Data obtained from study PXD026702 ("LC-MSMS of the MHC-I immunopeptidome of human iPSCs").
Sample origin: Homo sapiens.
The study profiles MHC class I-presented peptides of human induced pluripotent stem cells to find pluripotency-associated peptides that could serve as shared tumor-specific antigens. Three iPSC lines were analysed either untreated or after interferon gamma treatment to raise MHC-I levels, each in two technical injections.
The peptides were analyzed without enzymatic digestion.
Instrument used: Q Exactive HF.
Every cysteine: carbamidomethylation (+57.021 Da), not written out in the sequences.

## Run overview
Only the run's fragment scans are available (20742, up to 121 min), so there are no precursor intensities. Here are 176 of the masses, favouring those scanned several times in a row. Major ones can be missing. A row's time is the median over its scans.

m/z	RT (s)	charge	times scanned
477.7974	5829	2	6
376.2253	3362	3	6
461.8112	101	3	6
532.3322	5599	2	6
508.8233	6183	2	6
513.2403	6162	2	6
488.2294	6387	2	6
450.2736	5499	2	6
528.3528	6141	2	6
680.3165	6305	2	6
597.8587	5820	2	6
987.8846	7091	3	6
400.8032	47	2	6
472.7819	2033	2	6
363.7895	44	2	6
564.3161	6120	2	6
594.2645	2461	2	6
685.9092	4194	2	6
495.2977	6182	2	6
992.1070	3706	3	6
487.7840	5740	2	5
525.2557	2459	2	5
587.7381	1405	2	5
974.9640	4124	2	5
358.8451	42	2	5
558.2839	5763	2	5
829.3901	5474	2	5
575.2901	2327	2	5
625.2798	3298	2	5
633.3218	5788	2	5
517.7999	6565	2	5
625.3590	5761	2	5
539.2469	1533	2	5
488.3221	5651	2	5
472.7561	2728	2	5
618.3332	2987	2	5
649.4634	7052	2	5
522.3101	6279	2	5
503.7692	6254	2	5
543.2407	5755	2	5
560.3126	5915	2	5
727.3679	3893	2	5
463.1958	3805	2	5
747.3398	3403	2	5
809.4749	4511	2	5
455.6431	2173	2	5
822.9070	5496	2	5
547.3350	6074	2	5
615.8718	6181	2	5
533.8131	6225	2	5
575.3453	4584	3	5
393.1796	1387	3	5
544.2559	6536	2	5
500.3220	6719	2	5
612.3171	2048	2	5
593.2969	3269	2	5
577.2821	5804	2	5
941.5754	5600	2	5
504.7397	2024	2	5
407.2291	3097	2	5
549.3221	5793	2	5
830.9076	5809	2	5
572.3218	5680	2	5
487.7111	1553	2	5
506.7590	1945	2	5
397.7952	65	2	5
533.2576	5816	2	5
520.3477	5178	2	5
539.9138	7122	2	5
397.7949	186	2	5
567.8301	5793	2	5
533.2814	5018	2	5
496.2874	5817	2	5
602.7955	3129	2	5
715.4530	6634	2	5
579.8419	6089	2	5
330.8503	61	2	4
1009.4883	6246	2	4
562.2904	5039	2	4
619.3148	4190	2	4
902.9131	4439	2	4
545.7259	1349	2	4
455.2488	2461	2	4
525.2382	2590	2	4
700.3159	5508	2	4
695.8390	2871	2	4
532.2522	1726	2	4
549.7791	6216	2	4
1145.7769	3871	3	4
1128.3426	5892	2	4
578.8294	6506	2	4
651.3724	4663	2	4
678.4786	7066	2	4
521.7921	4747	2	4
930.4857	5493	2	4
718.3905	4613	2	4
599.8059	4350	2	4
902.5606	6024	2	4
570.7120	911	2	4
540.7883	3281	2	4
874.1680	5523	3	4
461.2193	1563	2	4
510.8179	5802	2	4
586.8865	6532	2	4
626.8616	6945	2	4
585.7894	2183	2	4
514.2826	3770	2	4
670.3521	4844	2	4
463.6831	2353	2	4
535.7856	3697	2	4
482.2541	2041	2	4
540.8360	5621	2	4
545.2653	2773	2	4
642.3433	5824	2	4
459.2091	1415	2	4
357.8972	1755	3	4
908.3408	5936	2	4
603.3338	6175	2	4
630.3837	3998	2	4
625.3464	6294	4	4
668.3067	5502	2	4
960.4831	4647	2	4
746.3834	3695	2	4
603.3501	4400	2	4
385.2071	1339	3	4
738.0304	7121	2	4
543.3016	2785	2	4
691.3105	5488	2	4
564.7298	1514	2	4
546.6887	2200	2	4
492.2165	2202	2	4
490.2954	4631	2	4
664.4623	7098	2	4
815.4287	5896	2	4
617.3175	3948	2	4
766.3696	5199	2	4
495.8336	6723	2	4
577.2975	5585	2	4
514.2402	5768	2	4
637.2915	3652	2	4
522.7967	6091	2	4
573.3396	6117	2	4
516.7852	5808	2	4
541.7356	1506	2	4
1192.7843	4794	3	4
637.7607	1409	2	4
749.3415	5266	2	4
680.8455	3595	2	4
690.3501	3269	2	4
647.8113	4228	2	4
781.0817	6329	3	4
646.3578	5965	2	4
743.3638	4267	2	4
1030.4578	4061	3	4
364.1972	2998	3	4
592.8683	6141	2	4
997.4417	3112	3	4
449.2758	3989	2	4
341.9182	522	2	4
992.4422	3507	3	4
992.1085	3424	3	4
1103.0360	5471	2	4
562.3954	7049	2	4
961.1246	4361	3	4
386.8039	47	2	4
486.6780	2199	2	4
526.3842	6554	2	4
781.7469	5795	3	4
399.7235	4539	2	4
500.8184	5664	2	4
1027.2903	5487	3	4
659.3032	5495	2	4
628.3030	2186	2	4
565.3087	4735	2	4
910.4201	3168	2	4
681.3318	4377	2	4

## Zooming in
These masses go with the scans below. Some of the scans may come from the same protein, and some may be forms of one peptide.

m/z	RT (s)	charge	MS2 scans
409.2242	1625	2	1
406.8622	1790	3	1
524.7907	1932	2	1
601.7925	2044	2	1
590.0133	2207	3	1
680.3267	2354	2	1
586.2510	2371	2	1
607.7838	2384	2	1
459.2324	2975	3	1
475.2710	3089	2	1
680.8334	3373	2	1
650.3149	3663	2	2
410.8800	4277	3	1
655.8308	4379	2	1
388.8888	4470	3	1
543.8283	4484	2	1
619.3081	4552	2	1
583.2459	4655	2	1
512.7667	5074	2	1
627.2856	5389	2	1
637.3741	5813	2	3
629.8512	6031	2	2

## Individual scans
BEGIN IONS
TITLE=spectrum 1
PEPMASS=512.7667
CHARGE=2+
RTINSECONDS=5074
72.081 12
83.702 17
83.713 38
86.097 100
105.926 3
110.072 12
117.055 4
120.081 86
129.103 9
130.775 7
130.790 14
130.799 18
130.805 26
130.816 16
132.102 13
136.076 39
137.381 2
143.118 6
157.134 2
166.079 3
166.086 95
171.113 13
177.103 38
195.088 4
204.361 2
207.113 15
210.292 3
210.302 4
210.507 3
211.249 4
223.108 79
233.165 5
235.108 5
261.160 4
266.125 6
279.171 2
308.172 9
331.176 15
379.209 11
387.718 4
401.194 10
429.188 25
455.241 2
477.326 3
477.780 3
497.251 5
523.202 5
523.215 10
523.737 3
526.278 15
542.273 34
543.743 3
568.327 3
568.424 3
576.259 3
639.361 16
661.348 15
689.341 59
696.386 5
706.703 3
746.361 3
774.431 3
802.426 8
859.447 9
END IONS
Interpretation: YAGHIFLGF
Confidence: secure, 99%
Alternatives: none
Protein: DDB1- and CUL4-associated factor 15 (DCAF15, Q66K64)
Peak annotations: y1 166.09, y2 223.11, b2 235.11, b4 429.19, b5 542.27, b6 689.34, b7 802.43, b8 859.45, a2 207.11, a4 401.19, a6 661.35, a7 774.43, LG-CO internal 143.12, LG internal 171.11, GH internal 195.09, IF-CO internal 233.17, IF internal 261.16, AGH internal 266.13, GHI internal 308.17, AGHI internal 379.21, GHIF internal 455.24, immonium L/I 86.10, immonium H 110.07, immonium F 120.08, immonium Y 136.08

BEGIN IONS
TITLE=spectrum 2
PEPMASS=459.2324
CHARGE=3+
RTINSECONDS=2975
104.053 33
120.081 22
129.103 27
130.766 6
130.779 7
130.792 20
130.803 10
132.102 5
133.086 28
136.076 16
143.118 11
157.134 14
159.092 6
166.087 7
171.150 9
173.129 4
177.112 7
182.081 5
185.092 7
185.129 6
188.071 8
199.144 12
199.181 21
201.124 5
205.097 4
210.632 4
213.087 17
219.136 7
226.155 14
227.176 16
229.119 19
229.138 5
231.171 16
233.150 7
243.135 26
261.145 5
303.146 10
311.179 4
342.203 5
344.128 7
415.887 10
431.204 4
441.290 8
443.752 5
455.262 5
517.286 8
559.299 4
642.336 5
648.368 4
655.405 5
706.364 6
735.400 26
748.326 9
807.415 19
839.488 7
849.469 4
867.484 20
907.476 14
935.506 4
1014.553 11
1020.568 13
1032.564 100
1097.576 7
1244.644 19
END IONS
Interpretation: MPDPKTFKQHF
Confidence: secure, 99%
Alternatives: none
Protein: Zinc finger protein 706 (ZNF706, Q9Y5V0)
Peak annotations: y1 166.09, y2 303.15, y3 431.20, y4 559.30, y5 706.36, y6 807.42, y7 935.51, y8 1032.56, y10 1244.64, b3 344.13, y8-H2O 1014.55, immonium M 104.05, immonium F 120.08

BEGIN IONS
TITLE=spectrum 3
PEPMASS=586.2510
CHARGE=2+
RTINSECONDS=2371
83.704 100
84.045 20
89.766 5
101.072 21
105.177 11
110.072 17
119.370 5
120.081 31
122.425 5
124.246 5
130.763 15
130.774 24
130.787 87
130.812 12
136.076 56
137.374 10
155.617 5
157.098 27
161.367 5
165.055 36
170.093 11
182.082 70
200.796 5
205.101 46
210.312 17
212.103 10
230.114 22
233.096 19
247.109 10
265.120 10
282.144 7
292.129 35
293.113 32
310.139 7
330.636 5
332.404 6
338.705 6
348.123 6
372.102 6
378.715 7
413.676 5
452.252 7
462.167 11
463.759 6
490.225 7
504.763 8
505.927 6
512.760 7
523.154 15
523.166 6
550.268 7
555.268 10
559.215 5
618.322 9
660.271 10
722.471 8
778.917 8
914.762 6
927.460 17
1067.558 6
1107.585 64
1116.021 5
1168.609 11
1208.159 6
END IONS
Interpretation: TMDNPTTTQY
Confidence: secure, 99%
Alternatives: none
Protein: Dynein light chain roadblock-type 1 (DYNLRB1, Q9NP97)
Peak annotations: y1 182.08, y2 310.14, b2 233.10, b3 348.12, b4 462.17, b5 559.22, b6 660.27, y2-H2O 292.13, y2-NH3 293.11, a2 205.10, immonium Q-NH3 84.05, immonium Q 101.07, immonium Y 136.08

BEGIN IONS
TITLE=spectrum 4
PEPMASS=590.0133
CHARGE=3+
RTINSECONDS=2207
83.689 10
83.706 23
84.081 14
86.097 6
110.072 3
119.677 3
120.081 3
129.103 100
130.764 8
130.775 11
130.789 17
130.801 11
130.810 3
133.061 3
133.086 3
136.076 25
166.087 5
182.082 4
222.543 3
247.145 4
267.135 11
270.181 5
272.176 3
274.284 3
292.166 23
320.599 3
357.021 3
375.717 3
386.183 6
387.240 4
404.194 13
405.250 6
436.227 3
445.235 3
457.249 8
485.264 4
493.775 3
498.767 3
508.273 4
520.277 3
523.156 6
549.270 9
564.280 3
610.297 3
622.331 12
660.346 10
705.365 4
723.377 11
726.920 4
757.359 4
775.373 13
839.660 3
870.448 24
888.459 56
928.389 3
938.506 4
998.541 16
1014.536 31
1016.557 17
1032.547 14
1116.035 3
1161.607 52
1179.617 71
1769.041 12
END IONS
Interpretation: unidentified
Several fragments fit a peptide of similar m/z: YKLDKQHTF [z=2] - y1 166.09, y2 267.14, b2 292.17, y3 404.19, b3 405.25, b4 520.28, y5 660.35, y6 775.37, y7 888.46, b8 1014.54, y8 1016.56

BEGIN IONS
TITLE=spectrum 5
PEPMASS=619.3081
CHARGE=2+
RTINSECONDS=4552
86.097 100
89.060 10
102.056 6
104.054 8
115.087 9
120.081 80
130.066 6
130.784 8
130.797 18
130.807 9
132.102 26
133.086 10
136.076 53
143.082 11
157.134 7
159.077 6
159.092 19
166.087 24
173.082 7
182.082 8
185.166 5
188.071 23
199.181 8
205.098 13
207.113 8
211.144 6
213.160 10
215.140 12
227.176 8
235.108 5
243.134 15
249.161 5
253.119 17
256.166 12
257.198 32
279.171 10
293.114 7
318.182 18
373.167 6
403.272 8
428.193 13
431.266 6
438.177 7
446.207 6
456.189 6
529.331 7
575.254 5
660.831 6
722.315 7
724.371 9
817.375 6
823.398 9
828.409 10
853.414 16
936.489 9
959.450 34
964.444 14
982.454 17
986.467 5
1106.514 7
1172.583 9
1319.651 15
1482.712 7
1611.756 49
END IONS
Interpretation: AALEEADKMFL
Confidence: secure, 99%
Alternatives: none
Protein: EP300-interacting inhibitor of differentiation 1 (EID1, Q9Y6B2)
Peak annotations: y1 132.10, y2 279.17, y6 724.37, y7 853.41, y8 982.45, b2 143.08, b3 256.17, b8 828.41, b9 959.45, b10 1106.51, y8-H2O 964.44, a2 115.09, ADKM internal 446.21, immonium L/I 86.10, immonium E 102.06, immonium M 104.05, immonium F 120.08

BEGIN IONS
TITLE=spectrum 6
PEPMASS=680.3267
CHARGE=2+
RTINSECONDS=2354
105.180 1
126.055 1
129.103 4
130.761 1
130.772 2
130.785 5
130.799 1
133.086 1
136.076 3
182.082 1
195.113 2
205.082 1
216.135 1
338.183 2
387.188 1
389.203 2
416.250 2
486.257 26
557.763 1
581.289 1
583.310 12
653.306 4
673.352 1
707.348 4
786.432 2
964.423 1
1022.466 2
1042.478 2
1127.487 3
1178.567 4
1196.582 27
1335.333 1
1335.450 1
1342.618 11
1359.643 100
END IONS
Interpretation: SKYGRDWERY
Confidence: probable, 90%
Alternatives: none
Protein: 7-dehydrocholesterol reductase (DHCR7, Q9UBM7)
Peak annotations: y1 182.08, y2 338.18, y4 653.31, b2 216.14, b6 707.35, b8 1022.47, b9 1178.57, y7-NH3 964.42, y8-NH3 1127.49, precursor 1359.64, immonium Y 136.08

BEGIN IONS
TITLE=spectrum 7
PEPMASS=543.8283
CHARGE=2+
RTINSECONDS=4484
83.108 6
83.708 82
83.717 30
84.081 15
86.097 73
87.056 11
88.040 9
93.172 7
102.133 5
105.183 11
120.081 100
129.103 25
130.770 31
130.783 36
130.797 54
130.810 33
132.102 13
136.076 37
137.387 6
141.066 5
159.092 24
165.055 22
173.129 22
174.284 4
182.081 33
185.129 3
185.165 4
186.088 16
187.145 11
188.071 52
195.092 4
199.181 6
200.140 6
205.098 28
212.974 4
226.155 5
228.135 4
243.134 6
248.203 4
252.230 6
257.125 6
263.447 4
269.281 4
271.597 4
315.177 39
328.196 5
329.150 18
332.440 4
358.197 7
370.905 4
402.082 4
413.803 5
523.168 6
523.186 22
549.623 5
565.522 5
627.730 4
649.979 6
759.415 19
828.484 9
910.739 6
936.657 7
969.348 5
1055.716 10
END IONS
Interpretation: no peptide assigned

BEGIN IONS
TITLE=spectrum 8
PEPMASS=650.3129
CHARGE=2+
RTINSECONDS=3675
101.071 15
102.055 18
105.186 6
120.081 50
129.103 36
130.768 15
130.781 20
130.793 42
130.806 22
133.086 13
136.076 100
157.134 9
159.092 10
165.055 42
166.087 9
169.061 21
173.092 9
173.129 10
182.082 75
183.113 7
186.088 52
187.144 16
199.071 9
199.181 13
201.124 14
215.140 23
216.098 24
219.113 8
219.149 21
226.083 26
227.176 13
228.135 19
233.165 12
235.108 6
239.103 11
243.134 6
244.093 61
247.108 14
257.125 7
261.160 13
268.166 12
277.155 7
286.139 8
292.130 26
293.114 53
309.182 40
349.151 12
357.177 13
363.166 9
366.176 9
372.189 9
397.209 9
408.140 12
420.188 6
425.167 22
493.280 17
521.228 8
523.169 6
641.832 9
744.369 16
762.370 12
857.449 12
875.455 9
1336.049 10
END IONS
Interpretation: GQYQATLINEY
Confidence: probable, 95%
Alternatives: none
Protein: Calcium homeostasis endoplasmic reticulum protein (CHERP, Q8IWX8)
Peak annotations: y1 182.08, y3 425.17, b2 186.09, b3 349.15, b8 875.46, y2-H2O 293.11, y3-NH3 408.14, y4-NH3 521.23, b2-NH3 169.06, b7-H2O 744.37, b8-H2O 857.45, INE internal 357.18, YQA internal 363.17, QYQ internal 420.19, immonium Q 101.07, immonium E 102.06, immonium Y 136.08

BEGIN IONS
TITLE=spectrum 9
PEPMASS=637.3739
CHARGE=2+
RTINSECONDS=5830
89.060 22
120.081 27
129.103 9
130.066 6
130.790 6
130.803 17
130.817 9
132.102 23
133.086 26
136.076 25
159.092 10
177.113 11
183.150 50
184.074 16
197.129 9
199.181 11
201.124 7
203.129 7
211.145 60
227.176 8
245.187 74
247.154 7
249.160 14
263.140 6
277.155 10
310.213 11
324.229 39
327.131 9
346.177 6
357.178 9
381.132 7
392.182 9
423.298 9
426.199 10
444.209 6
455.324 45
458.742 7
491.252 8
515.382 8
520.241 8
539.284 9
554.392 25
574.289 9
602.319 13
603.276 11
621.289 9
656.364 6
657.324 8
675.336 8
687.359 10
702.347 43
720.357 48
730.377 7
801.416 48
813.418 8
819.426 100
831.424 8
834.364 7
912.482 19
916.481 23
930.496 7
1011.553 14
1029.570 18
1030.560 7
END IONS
Interpretation: YLDQTVVPILL
Confidence: secure, 99%
Alternatives: none
Protein: Protein dpy-30 homolog (DPY30, Q9C005)
Peak annotations: y1 132.10, y2 245.19, y4 455.32, y5 554.39, b2 277.16, b3 392.18, b4 520.24, b5 621.29, b6 720.36, b7 819.43, b8 916.48, b9 1029.57, y2-H2O 227.18, b5-H2O 603.28, b6-H2O 702.35, b7-H2O 801.42, b9-H2O 1011.55, a2 249.16, PI-CO internal 183.15, VP internal 197.13, TV internal 201.12, PI internal 211.15, VPI internal 310.21, PIL internal 324.23, LDQ internal 357.18, VPIL internal 423.30, DQTV internal 444.21, immonium Y 136.08

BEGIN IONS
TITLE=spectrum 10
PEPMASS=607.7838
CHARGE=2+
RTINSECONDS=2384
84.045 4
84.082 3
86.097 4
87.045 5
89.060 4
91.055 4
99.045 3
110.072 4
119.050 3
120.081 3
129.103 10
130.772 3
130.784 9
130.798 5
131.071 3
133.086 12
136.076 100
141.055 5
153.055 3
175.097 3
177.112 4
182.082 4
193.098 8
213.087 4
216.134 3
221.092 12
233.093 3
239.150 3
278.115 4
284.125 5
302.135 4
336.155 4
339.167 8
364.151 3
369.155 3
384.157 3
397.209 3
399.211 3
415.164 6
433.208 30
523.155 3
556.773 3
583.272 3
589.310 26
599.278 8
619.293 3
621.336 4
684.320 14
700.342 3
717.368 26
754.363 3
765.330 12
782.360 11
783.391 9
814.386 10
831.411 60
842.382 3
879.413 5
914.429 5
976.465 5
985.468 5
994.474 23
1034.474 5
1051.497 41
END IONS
Interpretation: YGYNQRPPYG
Confidence: secure, 99%
Alternatives: none
Protein: RNA guanine-N7 methyltransferase activating subunit (RAMAC, Q9BTL3) (or a close relative)
Peak annotations: y3 336.16, y4 433.21, y5 589.31, y6 717.37, y7 831.41, y8 994.47, y9 1051.50, b2 221.09, b3 384.16, b6 782.36, b7 879.41, b8 976.47, y6-NH3 700.34, y7-NH3 814.39, y9-NH3 1034.47, b6-NH3 765.33, a2 193.10, a6 754.36, YN internal 278.12, NQR internal 399.21, immonium Q-NH3 84.05, immonium Y 136.08

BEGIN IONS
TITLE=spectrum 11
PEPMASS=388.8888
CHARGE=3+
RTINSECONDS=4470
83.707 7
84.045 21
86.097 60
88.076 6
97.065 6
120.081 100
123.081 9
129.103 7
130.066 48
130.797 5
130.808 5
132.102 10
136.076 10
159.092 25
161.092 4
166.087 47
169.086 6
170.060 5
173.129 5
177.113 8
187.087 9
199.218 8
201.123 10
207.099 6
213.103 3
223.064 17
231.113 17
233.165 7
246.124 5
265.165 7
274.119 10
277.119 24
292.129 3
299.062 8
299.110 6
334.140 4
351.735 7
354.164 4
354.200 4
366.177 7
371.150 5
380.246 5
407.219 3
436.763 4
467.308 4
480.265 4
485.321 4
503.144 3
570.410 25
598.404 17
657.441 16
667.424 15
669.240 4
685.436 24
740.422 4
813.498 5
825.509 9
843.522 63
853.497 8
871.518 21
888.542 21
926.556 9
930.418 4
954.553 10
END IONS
Interpretation: RKLSISWQF
Confidence: secure, 99%
Alternatives: none
Protein: DnaJ homolog subfamily C member 16 (DNAJC16, Q9Y2G8)
Peak annotations: y1 166.09, b4 485.32, b5 598.40, b6 685.44, b7 871.52, y2-NH3 277.12, b4-H2O 467.31, b6-H2O 667.42, a5 570.41, a6 657.44, a7 843.52, LS-CO internal 173.13, LS internal 201.12, SW-CO internal 246.12, SW internal 274.12, immonium Q-NH3 84.05, immonium L/I 86.10, immonium F 120.08, immonium W 159.09

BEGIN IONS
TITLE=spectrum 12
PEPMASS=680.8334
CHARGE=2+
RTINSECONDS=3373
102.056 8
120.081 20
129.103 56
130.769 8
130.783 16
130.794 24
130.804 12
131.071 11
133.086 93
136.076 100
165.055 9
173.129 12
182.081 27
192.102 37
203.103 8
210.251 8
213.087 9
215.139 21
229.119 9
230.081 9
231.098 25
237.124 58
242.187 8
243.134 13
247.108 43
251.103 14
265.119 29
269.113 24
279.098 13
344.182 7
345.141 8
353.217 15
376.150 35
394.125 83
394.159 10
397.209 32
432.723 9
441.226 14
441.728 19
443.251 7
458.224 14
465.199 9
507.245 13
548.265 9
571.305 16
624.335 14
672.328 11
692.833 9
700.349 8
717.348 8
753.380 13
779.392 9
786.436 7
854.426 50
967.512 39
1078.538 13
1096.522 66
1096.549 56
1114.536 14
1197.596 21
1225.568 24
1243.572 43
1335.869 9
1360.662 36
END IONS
Interpretation: YTELTENLKSY
Confidence: secure, 99%
Alternatives: none
Protein: Methylcytosine dioxygenase TET1 (TET1, Q8NFU7)
Peak annotations: y1 182.08, y2 269.11, y3 397.21, y5 624.34, y6 753.38, y7 854.43, y8 967.51, y9 1096.55, y10 1197.60, b2 265.12, b3 394.16, b4 507.25, y2-H2O 251.10, y9-H2O 1078.54, b2-H2O 247.11, b3-H2O 376.15, a2 237.12, precursor-NH3^2 672.33, precursor 1360.66, TE-CO internal 203.10, TE-H2O internal 213.09, LT internal 215.14, TE internal 231.10, LK internal 242.19, EL internal 243.13, TEL internal 344.18, TEN internal 345.14, LTEN internal 458.22, immonium E 102.06, immonium Y 136.08

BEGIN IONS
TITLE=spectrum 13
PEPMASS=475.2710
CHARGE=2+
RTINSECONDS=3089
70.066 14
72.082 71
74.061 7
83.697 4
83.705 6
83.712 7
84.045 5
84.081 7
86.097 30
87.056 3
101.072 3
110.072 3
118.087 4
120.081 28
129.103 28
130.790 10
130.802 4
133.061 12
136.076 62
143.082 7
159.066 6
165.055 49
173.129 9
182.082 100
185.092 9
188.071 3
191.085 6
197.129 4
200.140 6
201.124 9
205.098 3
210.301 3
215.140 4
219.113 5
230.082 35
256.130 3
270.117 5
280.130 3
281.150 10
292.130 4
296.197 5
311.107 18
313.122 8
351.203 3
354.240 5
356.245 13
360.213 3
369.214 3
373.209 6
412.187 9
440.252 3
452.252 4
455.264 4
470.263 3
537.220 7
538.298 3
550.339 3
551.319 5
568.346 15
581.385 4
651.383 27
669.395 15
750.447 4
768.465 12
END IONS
Interpretation: AKGPTLTVY
Confidence: secure, 99%
Alternatives: none
Protein: Cullin-1 (CUL1, Q13616)
Peak annotations: y1 182.08, y2 281.15, b2 200.14, b5 455.26, b6 568.35, b7 669.40, b8 768.47, b6-H2O 550.34, b6-NH3 551.32, b7-H2O 651.38, b8-H2O 750.45, TV-CO internal 173.13, TL-H2O internal 197.13, TV internal 201.12, TL internal 215.14, GPT internal 256.13, GPTL internal 369.21, immonium P 70.07, immonium V 72.08, immonium T 74.06, immonium K-NH3 84.08, immonium L/I 86.10, immonium Y 136.08

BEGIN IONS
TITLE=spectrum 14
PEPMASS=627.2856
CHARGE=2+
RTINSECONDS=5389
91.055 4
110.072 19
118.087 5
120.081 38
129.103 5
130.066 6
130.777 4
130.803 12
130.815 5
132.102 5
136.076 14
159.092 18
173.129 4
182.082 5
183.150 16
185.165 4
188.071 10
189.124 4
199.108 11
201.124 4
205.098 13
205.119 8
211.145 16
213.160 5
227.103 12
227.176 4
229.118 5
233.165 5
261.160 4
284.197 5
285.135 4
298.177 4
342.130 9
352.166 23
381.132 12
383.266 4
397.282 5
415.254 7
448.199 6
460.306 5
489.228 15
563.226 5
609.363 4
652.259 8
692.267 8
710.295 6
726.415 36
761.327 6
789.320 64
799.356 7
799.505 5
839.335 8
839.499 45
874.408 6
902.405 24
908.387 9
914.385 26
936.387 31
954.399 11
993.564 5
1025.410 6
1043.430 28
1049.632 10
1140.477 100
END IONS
Interpretation: LPEDFYHFW
Confidence: secure, 99%
Alternatives: none
Protein: Histone PARylation factor 1 (HPF1, Q9NWY4) (or a close relative)
Peak annotations: y1 205.10, y2 352.17, y3 489.23, y5 799.36, y6 914.39, y7 1043.43, y8 1140.48, b2 211.15, b7 902.41, y7-H2O 1025.41, a2 183.15, a7 874.41, PE-CO internal 199.11, PE internal 227.10, HF internal 285.14, PED internal 342.13, FYH internal 448.20, DFYH internal 563.23, PEDFY internal 652.26, PEDFYH internal 789.32, immonium H 110.07, immonium F 120.08, immonium Y 136.08, immonium W 159.09

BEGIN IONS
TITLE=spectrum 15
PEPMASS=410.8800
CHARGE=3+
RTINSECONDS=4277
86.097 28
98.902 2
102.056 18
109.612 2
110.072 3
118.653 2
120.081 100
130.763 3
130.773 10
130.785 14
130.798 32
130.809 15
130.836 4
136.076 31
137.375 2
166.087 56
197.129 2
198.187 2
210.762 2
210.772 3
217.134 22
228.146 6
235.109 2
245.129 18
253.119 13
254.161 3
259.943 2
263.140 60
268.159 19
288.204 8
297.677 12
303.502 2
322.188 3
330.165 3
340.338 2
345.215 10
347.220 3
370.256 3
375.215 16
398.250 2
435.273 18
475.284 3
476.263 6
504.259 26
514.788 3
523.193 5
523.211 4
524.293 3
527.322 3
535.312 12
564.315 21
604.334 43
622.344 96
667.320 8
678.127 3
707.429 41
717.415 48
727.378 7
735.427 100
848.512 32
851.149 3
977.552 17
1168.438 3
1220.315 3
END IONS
Interpretation: RAFEYEIRF
Confidence: secure, 99%
Alternatives: none
Protein: Mitotic checkpoint serine/threonine-protein kinase BUB1 beta (BUB1B, O60566)
Peak annotations: y1 166.09, y2 322.19, y3 435.27, y4 564.32, y5 727.38, b2 228.15, b3 375.22, b4 504.26, b5 667.32, a3 347.22, a4 476.26, immonium L/I 86.10, immonium E 102.06, immonium F 120.08, immonium Y 136.08

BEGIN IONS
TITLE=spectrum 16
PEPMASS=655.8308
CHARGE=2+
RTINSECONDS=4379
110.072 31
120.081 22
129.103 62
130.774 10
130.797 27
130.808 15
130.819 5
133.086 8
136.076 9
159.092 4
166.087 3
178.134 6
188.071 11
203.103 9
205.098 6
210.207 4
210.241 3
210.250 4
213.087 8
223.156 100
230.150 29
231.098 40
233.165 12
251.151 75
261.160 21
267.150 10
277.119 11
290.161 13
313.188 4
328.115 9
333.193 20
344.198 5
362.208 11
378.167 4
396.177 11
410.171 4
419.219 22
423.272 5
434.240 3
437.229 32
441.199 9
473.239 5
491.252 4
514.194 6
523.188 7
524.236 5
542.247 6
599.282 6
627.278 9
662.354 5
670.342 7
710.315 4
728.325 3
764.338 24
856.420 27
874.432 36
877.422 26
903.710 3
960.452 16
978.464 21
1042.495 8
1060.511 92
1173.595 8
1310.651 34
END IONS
Interpretation: HIWPDDITKW
Confidence: secure, 99%
Alternatives: none
Protein: Inactive rhomboid protein 2 (RHBDF2, Q6PJF5)
Peak annotations: y1 205.10, y2 333.19, y3 434.24, y5 662.35, y7 874.43, y8 1060.51, y9 1173.60, b2 251.15, b3 437.23, b6 764.34, b7 877.42, b8 978.46, y7-H2O 856.42, y8-H2O 1042.50, b3-H2O 419.22, b8-H2O 960.45, a2 223.16, precursor 1310.65, PD internal 213.09, TK internal 230.15, PDD internal 328.12, PDDI internal 441.20, WPDD internal 514.19, PDDIT internal 542.25, PDDITK internal 670.34, immonium H 110.07, immonium W 159.09

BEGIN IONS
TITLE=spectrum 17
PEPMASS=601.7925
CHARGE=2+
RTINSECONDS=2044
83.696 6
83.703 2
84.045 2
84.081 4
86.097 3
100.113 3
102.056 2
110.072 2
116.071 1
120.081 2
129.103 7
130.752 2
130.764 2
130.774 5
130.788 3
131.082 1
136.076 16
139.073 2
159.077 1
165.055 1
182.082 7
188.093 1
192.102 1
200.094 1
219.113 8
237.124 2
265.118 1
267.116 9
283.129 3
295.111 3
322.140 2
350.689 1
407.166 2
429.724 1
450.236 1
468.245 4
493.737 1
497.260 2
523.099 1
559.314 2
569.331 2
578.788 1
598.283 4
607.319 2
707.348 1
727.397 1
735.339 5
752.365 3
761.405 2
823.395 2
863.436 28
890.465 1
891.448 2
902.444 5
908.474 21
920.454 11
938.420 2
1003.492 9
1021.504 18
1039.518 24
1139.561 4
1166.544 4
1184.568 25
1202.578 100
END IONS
Interpretation: YMFRHKGTY
Confidence: secure, 99%
Alternatives: none
Protein: Contactin-associated protein-like 2 (CNTNAP2, Q9UHC6)
Peak annotations: y1 182.08, y2 283.13, y4 468.25, y6 761.41, y7 908.47, y8 1039.52, b2 295.11, b4 598.28, b5 735.34, b6 863.44, b7 920.45, b8 1021.50, y2-H2O 265.12, y3-H2O 322.14, y4-H2O 450.24, y7-H2O 890.47, y7-NH3 891.45, b7-H2O 902.44, b8-H2O 1003.49, a2 267.12, a5 707.35, precursor 1202.58, GT-CO internal 131.08, GT internal 159.08, FRHK internal 569.33, immonium K-NH3 84.08, immonium H 110.07, immonium F 120.08, immonium Y 136.08

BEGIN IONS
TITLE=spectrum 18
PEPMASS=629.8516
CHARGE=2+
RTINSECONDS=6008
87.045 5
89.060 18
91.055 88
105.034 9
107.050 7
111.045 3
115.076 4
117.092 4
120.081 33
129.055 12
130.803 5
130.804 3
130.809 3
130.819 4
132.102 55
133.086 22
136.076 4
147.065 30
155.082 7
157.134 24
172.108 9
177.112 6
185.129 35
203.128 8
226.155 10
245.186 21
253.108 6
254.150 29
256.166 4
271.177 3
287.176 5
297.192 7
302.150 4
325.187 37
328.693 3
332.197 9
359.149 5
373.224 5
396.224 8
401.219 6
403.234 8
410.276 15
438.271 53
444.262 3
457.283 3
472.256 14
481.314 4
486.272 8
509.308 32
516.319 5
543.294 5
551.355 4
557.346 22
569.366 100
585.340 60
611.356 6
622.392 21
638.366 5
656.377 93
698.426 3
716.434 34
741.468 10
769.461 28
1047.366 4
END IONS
Interpretation: unknown

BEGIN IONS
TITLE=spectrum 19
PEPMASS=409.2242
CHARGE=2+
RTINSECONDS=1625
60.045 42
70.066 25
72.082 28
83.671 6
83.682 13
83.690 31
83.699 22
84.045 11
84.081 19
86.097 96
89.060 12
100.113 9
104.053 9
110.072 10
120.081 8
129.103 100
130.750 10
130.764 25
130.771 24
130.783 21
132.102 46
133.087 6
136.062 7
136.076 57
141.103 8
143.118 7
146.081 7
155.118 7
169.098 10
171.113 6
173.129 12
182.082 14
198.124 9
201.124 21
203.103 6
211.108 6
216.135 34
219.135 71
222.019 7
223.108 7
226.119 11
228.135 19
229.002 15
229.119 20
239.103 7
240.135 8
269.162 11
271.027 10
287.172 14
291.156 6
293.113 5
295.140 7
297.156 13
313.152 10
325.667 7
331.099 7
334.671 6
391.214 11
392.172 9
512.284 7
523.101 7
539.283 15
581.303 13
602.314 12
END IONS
Interpretation: APGASKSSL
Confidence: probable, 85%
Alternatives: none
Protein: Spermatogenesis-associated protein 31C1 (SPATA31C1, P0DKV0) (or a close relative)
Peak annotations: y1 132.10, y2 219.14, b2 169.10, b3 226.12, b4 297.16, b6 512.28, y2-H2O 201.12, b7-H2O 581.30, b7-H2O^2 291.16, b8-H2O^2 334.67, a2 141.10, a3 198.12, a4 269.16, ASK internal 287.17, PGAS internal 313.15, immonium S 60.05, immonium P 70.07, immonium K-NH3 84.08, immonium L/I 86.10

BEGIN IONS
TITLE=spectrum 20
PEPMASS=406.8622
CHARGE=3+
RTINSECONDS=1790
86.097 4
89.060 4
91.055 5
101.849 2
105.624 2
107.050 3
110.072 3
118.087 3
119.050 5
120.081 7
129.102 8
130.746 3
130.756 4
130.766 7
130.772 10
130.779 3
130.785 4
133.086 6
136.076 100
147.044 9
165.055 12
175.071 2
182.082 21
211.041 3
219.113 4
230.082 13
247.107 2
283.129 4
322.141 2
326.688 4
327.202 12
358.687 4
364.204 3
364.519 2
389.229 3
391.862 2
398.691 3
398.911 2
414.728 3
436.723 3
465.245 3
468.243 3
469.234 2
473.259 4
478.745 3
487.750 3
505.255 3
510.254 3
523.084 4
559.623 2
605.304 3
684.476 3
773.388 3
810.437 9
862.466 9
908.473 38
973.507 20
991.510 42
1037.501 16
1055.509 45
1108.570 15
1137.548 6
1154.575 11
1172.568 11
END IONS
Interpretation: YMYRHKGTY
Confidence: uncertain, 60%
Alternatives: YM[Oxidation]FRHKGTY - outside chance, 30%
Protein: Glycophorin-C (GYPC, P04921), if the peptide is right
Peak annotations for the first candidate: y1 182.08, y2 283.13, y4 468.24, y5 605.30, y8 1055.51, b8 1037.50, y3-H2O 322.14, immonium H 110.07, immonium Y 136.08

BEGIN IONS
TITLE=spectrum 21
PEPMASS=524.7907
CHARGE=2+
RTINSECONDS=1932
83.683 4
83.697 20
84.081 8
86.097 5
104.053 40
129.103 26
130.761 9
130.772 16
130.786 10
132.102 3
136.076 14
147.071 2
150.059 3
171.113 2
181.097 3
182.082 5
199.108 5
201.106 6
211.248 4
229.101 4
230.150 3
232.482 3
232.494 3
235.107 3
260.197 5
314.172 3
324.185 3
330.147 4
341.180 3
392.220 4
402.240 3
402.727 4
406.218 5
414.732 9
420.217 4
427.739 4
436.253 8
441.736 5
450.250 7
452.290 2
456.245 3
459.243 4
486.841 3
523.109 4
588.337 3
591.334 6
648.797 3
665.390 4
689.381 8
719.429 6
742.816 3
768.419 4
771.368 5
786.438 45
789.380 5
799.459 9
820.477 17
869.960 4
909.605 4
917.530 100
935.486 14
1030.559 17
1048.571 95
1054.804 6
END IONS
Interpretation: MPTKETTKL
Confidence: secure, 99%
Alternatives: none
Protein: Mitotic checkpoint serine/threonine-protein kinase BUB1 beta (BUB1B, O60566)
Peak annotations: y1 132.10, y2 260.20, y5 591.33, y6 719.43, y7 820.48, y8 917.53, b2 229.10, b3 330.15, b7 789.38, b8^2 459.24, b7-H2O 771.37, a2 201.11, precursor 1048.57, PTKE internal 456.25, immonium K-NH3 84.08, immonium L/I 86.10, immonium M 104.05

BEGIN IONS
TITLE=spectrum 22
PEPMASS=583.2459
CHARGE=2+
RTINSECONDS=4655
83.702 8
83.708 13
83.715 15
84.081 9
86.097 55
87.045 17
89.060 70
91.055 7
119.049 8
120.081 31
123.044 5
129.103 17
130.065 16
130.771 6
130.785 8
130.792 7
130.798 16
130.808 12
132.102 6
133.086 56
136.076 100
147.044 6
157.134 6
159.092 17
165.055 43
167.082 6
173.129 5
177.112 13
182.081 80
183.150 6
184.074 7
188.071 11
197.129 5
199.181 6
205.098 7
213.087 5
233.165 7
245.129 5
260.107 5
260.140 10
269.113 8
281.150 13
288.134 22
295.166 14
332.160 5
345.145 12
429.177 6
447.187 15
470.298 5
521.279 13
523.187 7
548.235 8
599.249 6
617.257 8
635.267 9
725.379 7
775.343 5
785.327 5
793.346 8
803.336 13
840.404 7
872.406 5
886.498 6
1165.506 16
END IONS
Interpretation: TPFSDSWYY
Confidence: secure, 99%
Alternatives: none
Protein: Store-operated calcium entry-associated regulatory factor (SARAF, Q96BY9)
Peak annotations: y1 182.08, y2 345.15, b5 548.24, b6 635.27, b6-H2O 617.26, b7-H2O 803.34, PFS internal 332.16, PFSD internal 447.19, immonium F 120.08, immonium Y 136.08, immonium W 159.09

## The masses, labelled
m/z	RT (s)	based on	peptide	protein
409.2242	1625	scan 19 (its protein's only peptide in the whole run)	APGASKSSL	SPATA31C1 (or a close relative) (rests on one peptide)
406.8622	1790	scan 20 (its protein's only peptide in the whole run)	YMYRHKGTY (uncertain)	GYPC, if the peptide is right (rests on one peptide)
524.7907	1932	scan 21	MPTKETTKL	BUB1B
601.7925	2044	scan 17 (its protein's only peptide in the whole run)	YMFRHKGTY	CNTNAP2 (rests on one peptide)
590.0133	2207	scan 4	unknown	-
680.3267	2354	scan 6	SKYGRDWERY	DHCR7
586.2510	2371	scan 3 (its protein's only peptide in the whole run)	TMDNPTTTQY	DYNLRB1 (rests on one peptide)
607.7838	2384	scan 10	YGYNQRPPYG	RAMAC (or a close relative)
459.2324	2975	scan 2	MPDPKTFKQHF	ZNF706
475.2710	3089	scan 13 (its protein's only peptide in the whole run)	AKGPTLTVY	CUL1 (rests on one peptide)
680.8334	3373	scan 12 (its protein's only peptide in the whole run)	YTELTENLKSY	TET1 (rests on one peptide)
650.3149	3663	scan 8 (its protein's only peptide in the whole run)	GQYQATLINEY	CHERP (rests on one peptide)
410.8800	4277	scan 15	RAFEYEIRF	BUB1B
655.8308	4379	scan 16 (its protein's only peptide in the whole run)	HIWPDDITKW	RHBDF2 (rests on one peptide)
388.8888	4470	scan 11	RKLSISWQF	DNAJC16
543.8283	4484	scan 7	unknown	-
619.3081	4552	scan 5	AALEEADKMFL	EID1
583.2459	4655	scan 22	TPFSDSWYY	SARAF
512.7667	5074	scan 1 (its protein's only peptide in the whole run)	YAGHIFLGF	DCAF15 (rests on one peptide)
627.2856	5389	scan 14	LPEDFYHFW	HPF1 (or a close relative)
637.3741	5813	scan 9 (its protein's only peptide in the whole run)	YLDQTVVPILL	DPY30 (rests on one peptide)
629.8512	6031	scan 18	unknown	-

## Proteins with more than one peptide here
- Scans 15 and 21: 2 peptides of Mitotic checkpoint serine/threonine-protein kinase BUB1 beta (BUB1B, O60566). These scans cover residues 60-68 and 472-480 of its 1050 residues.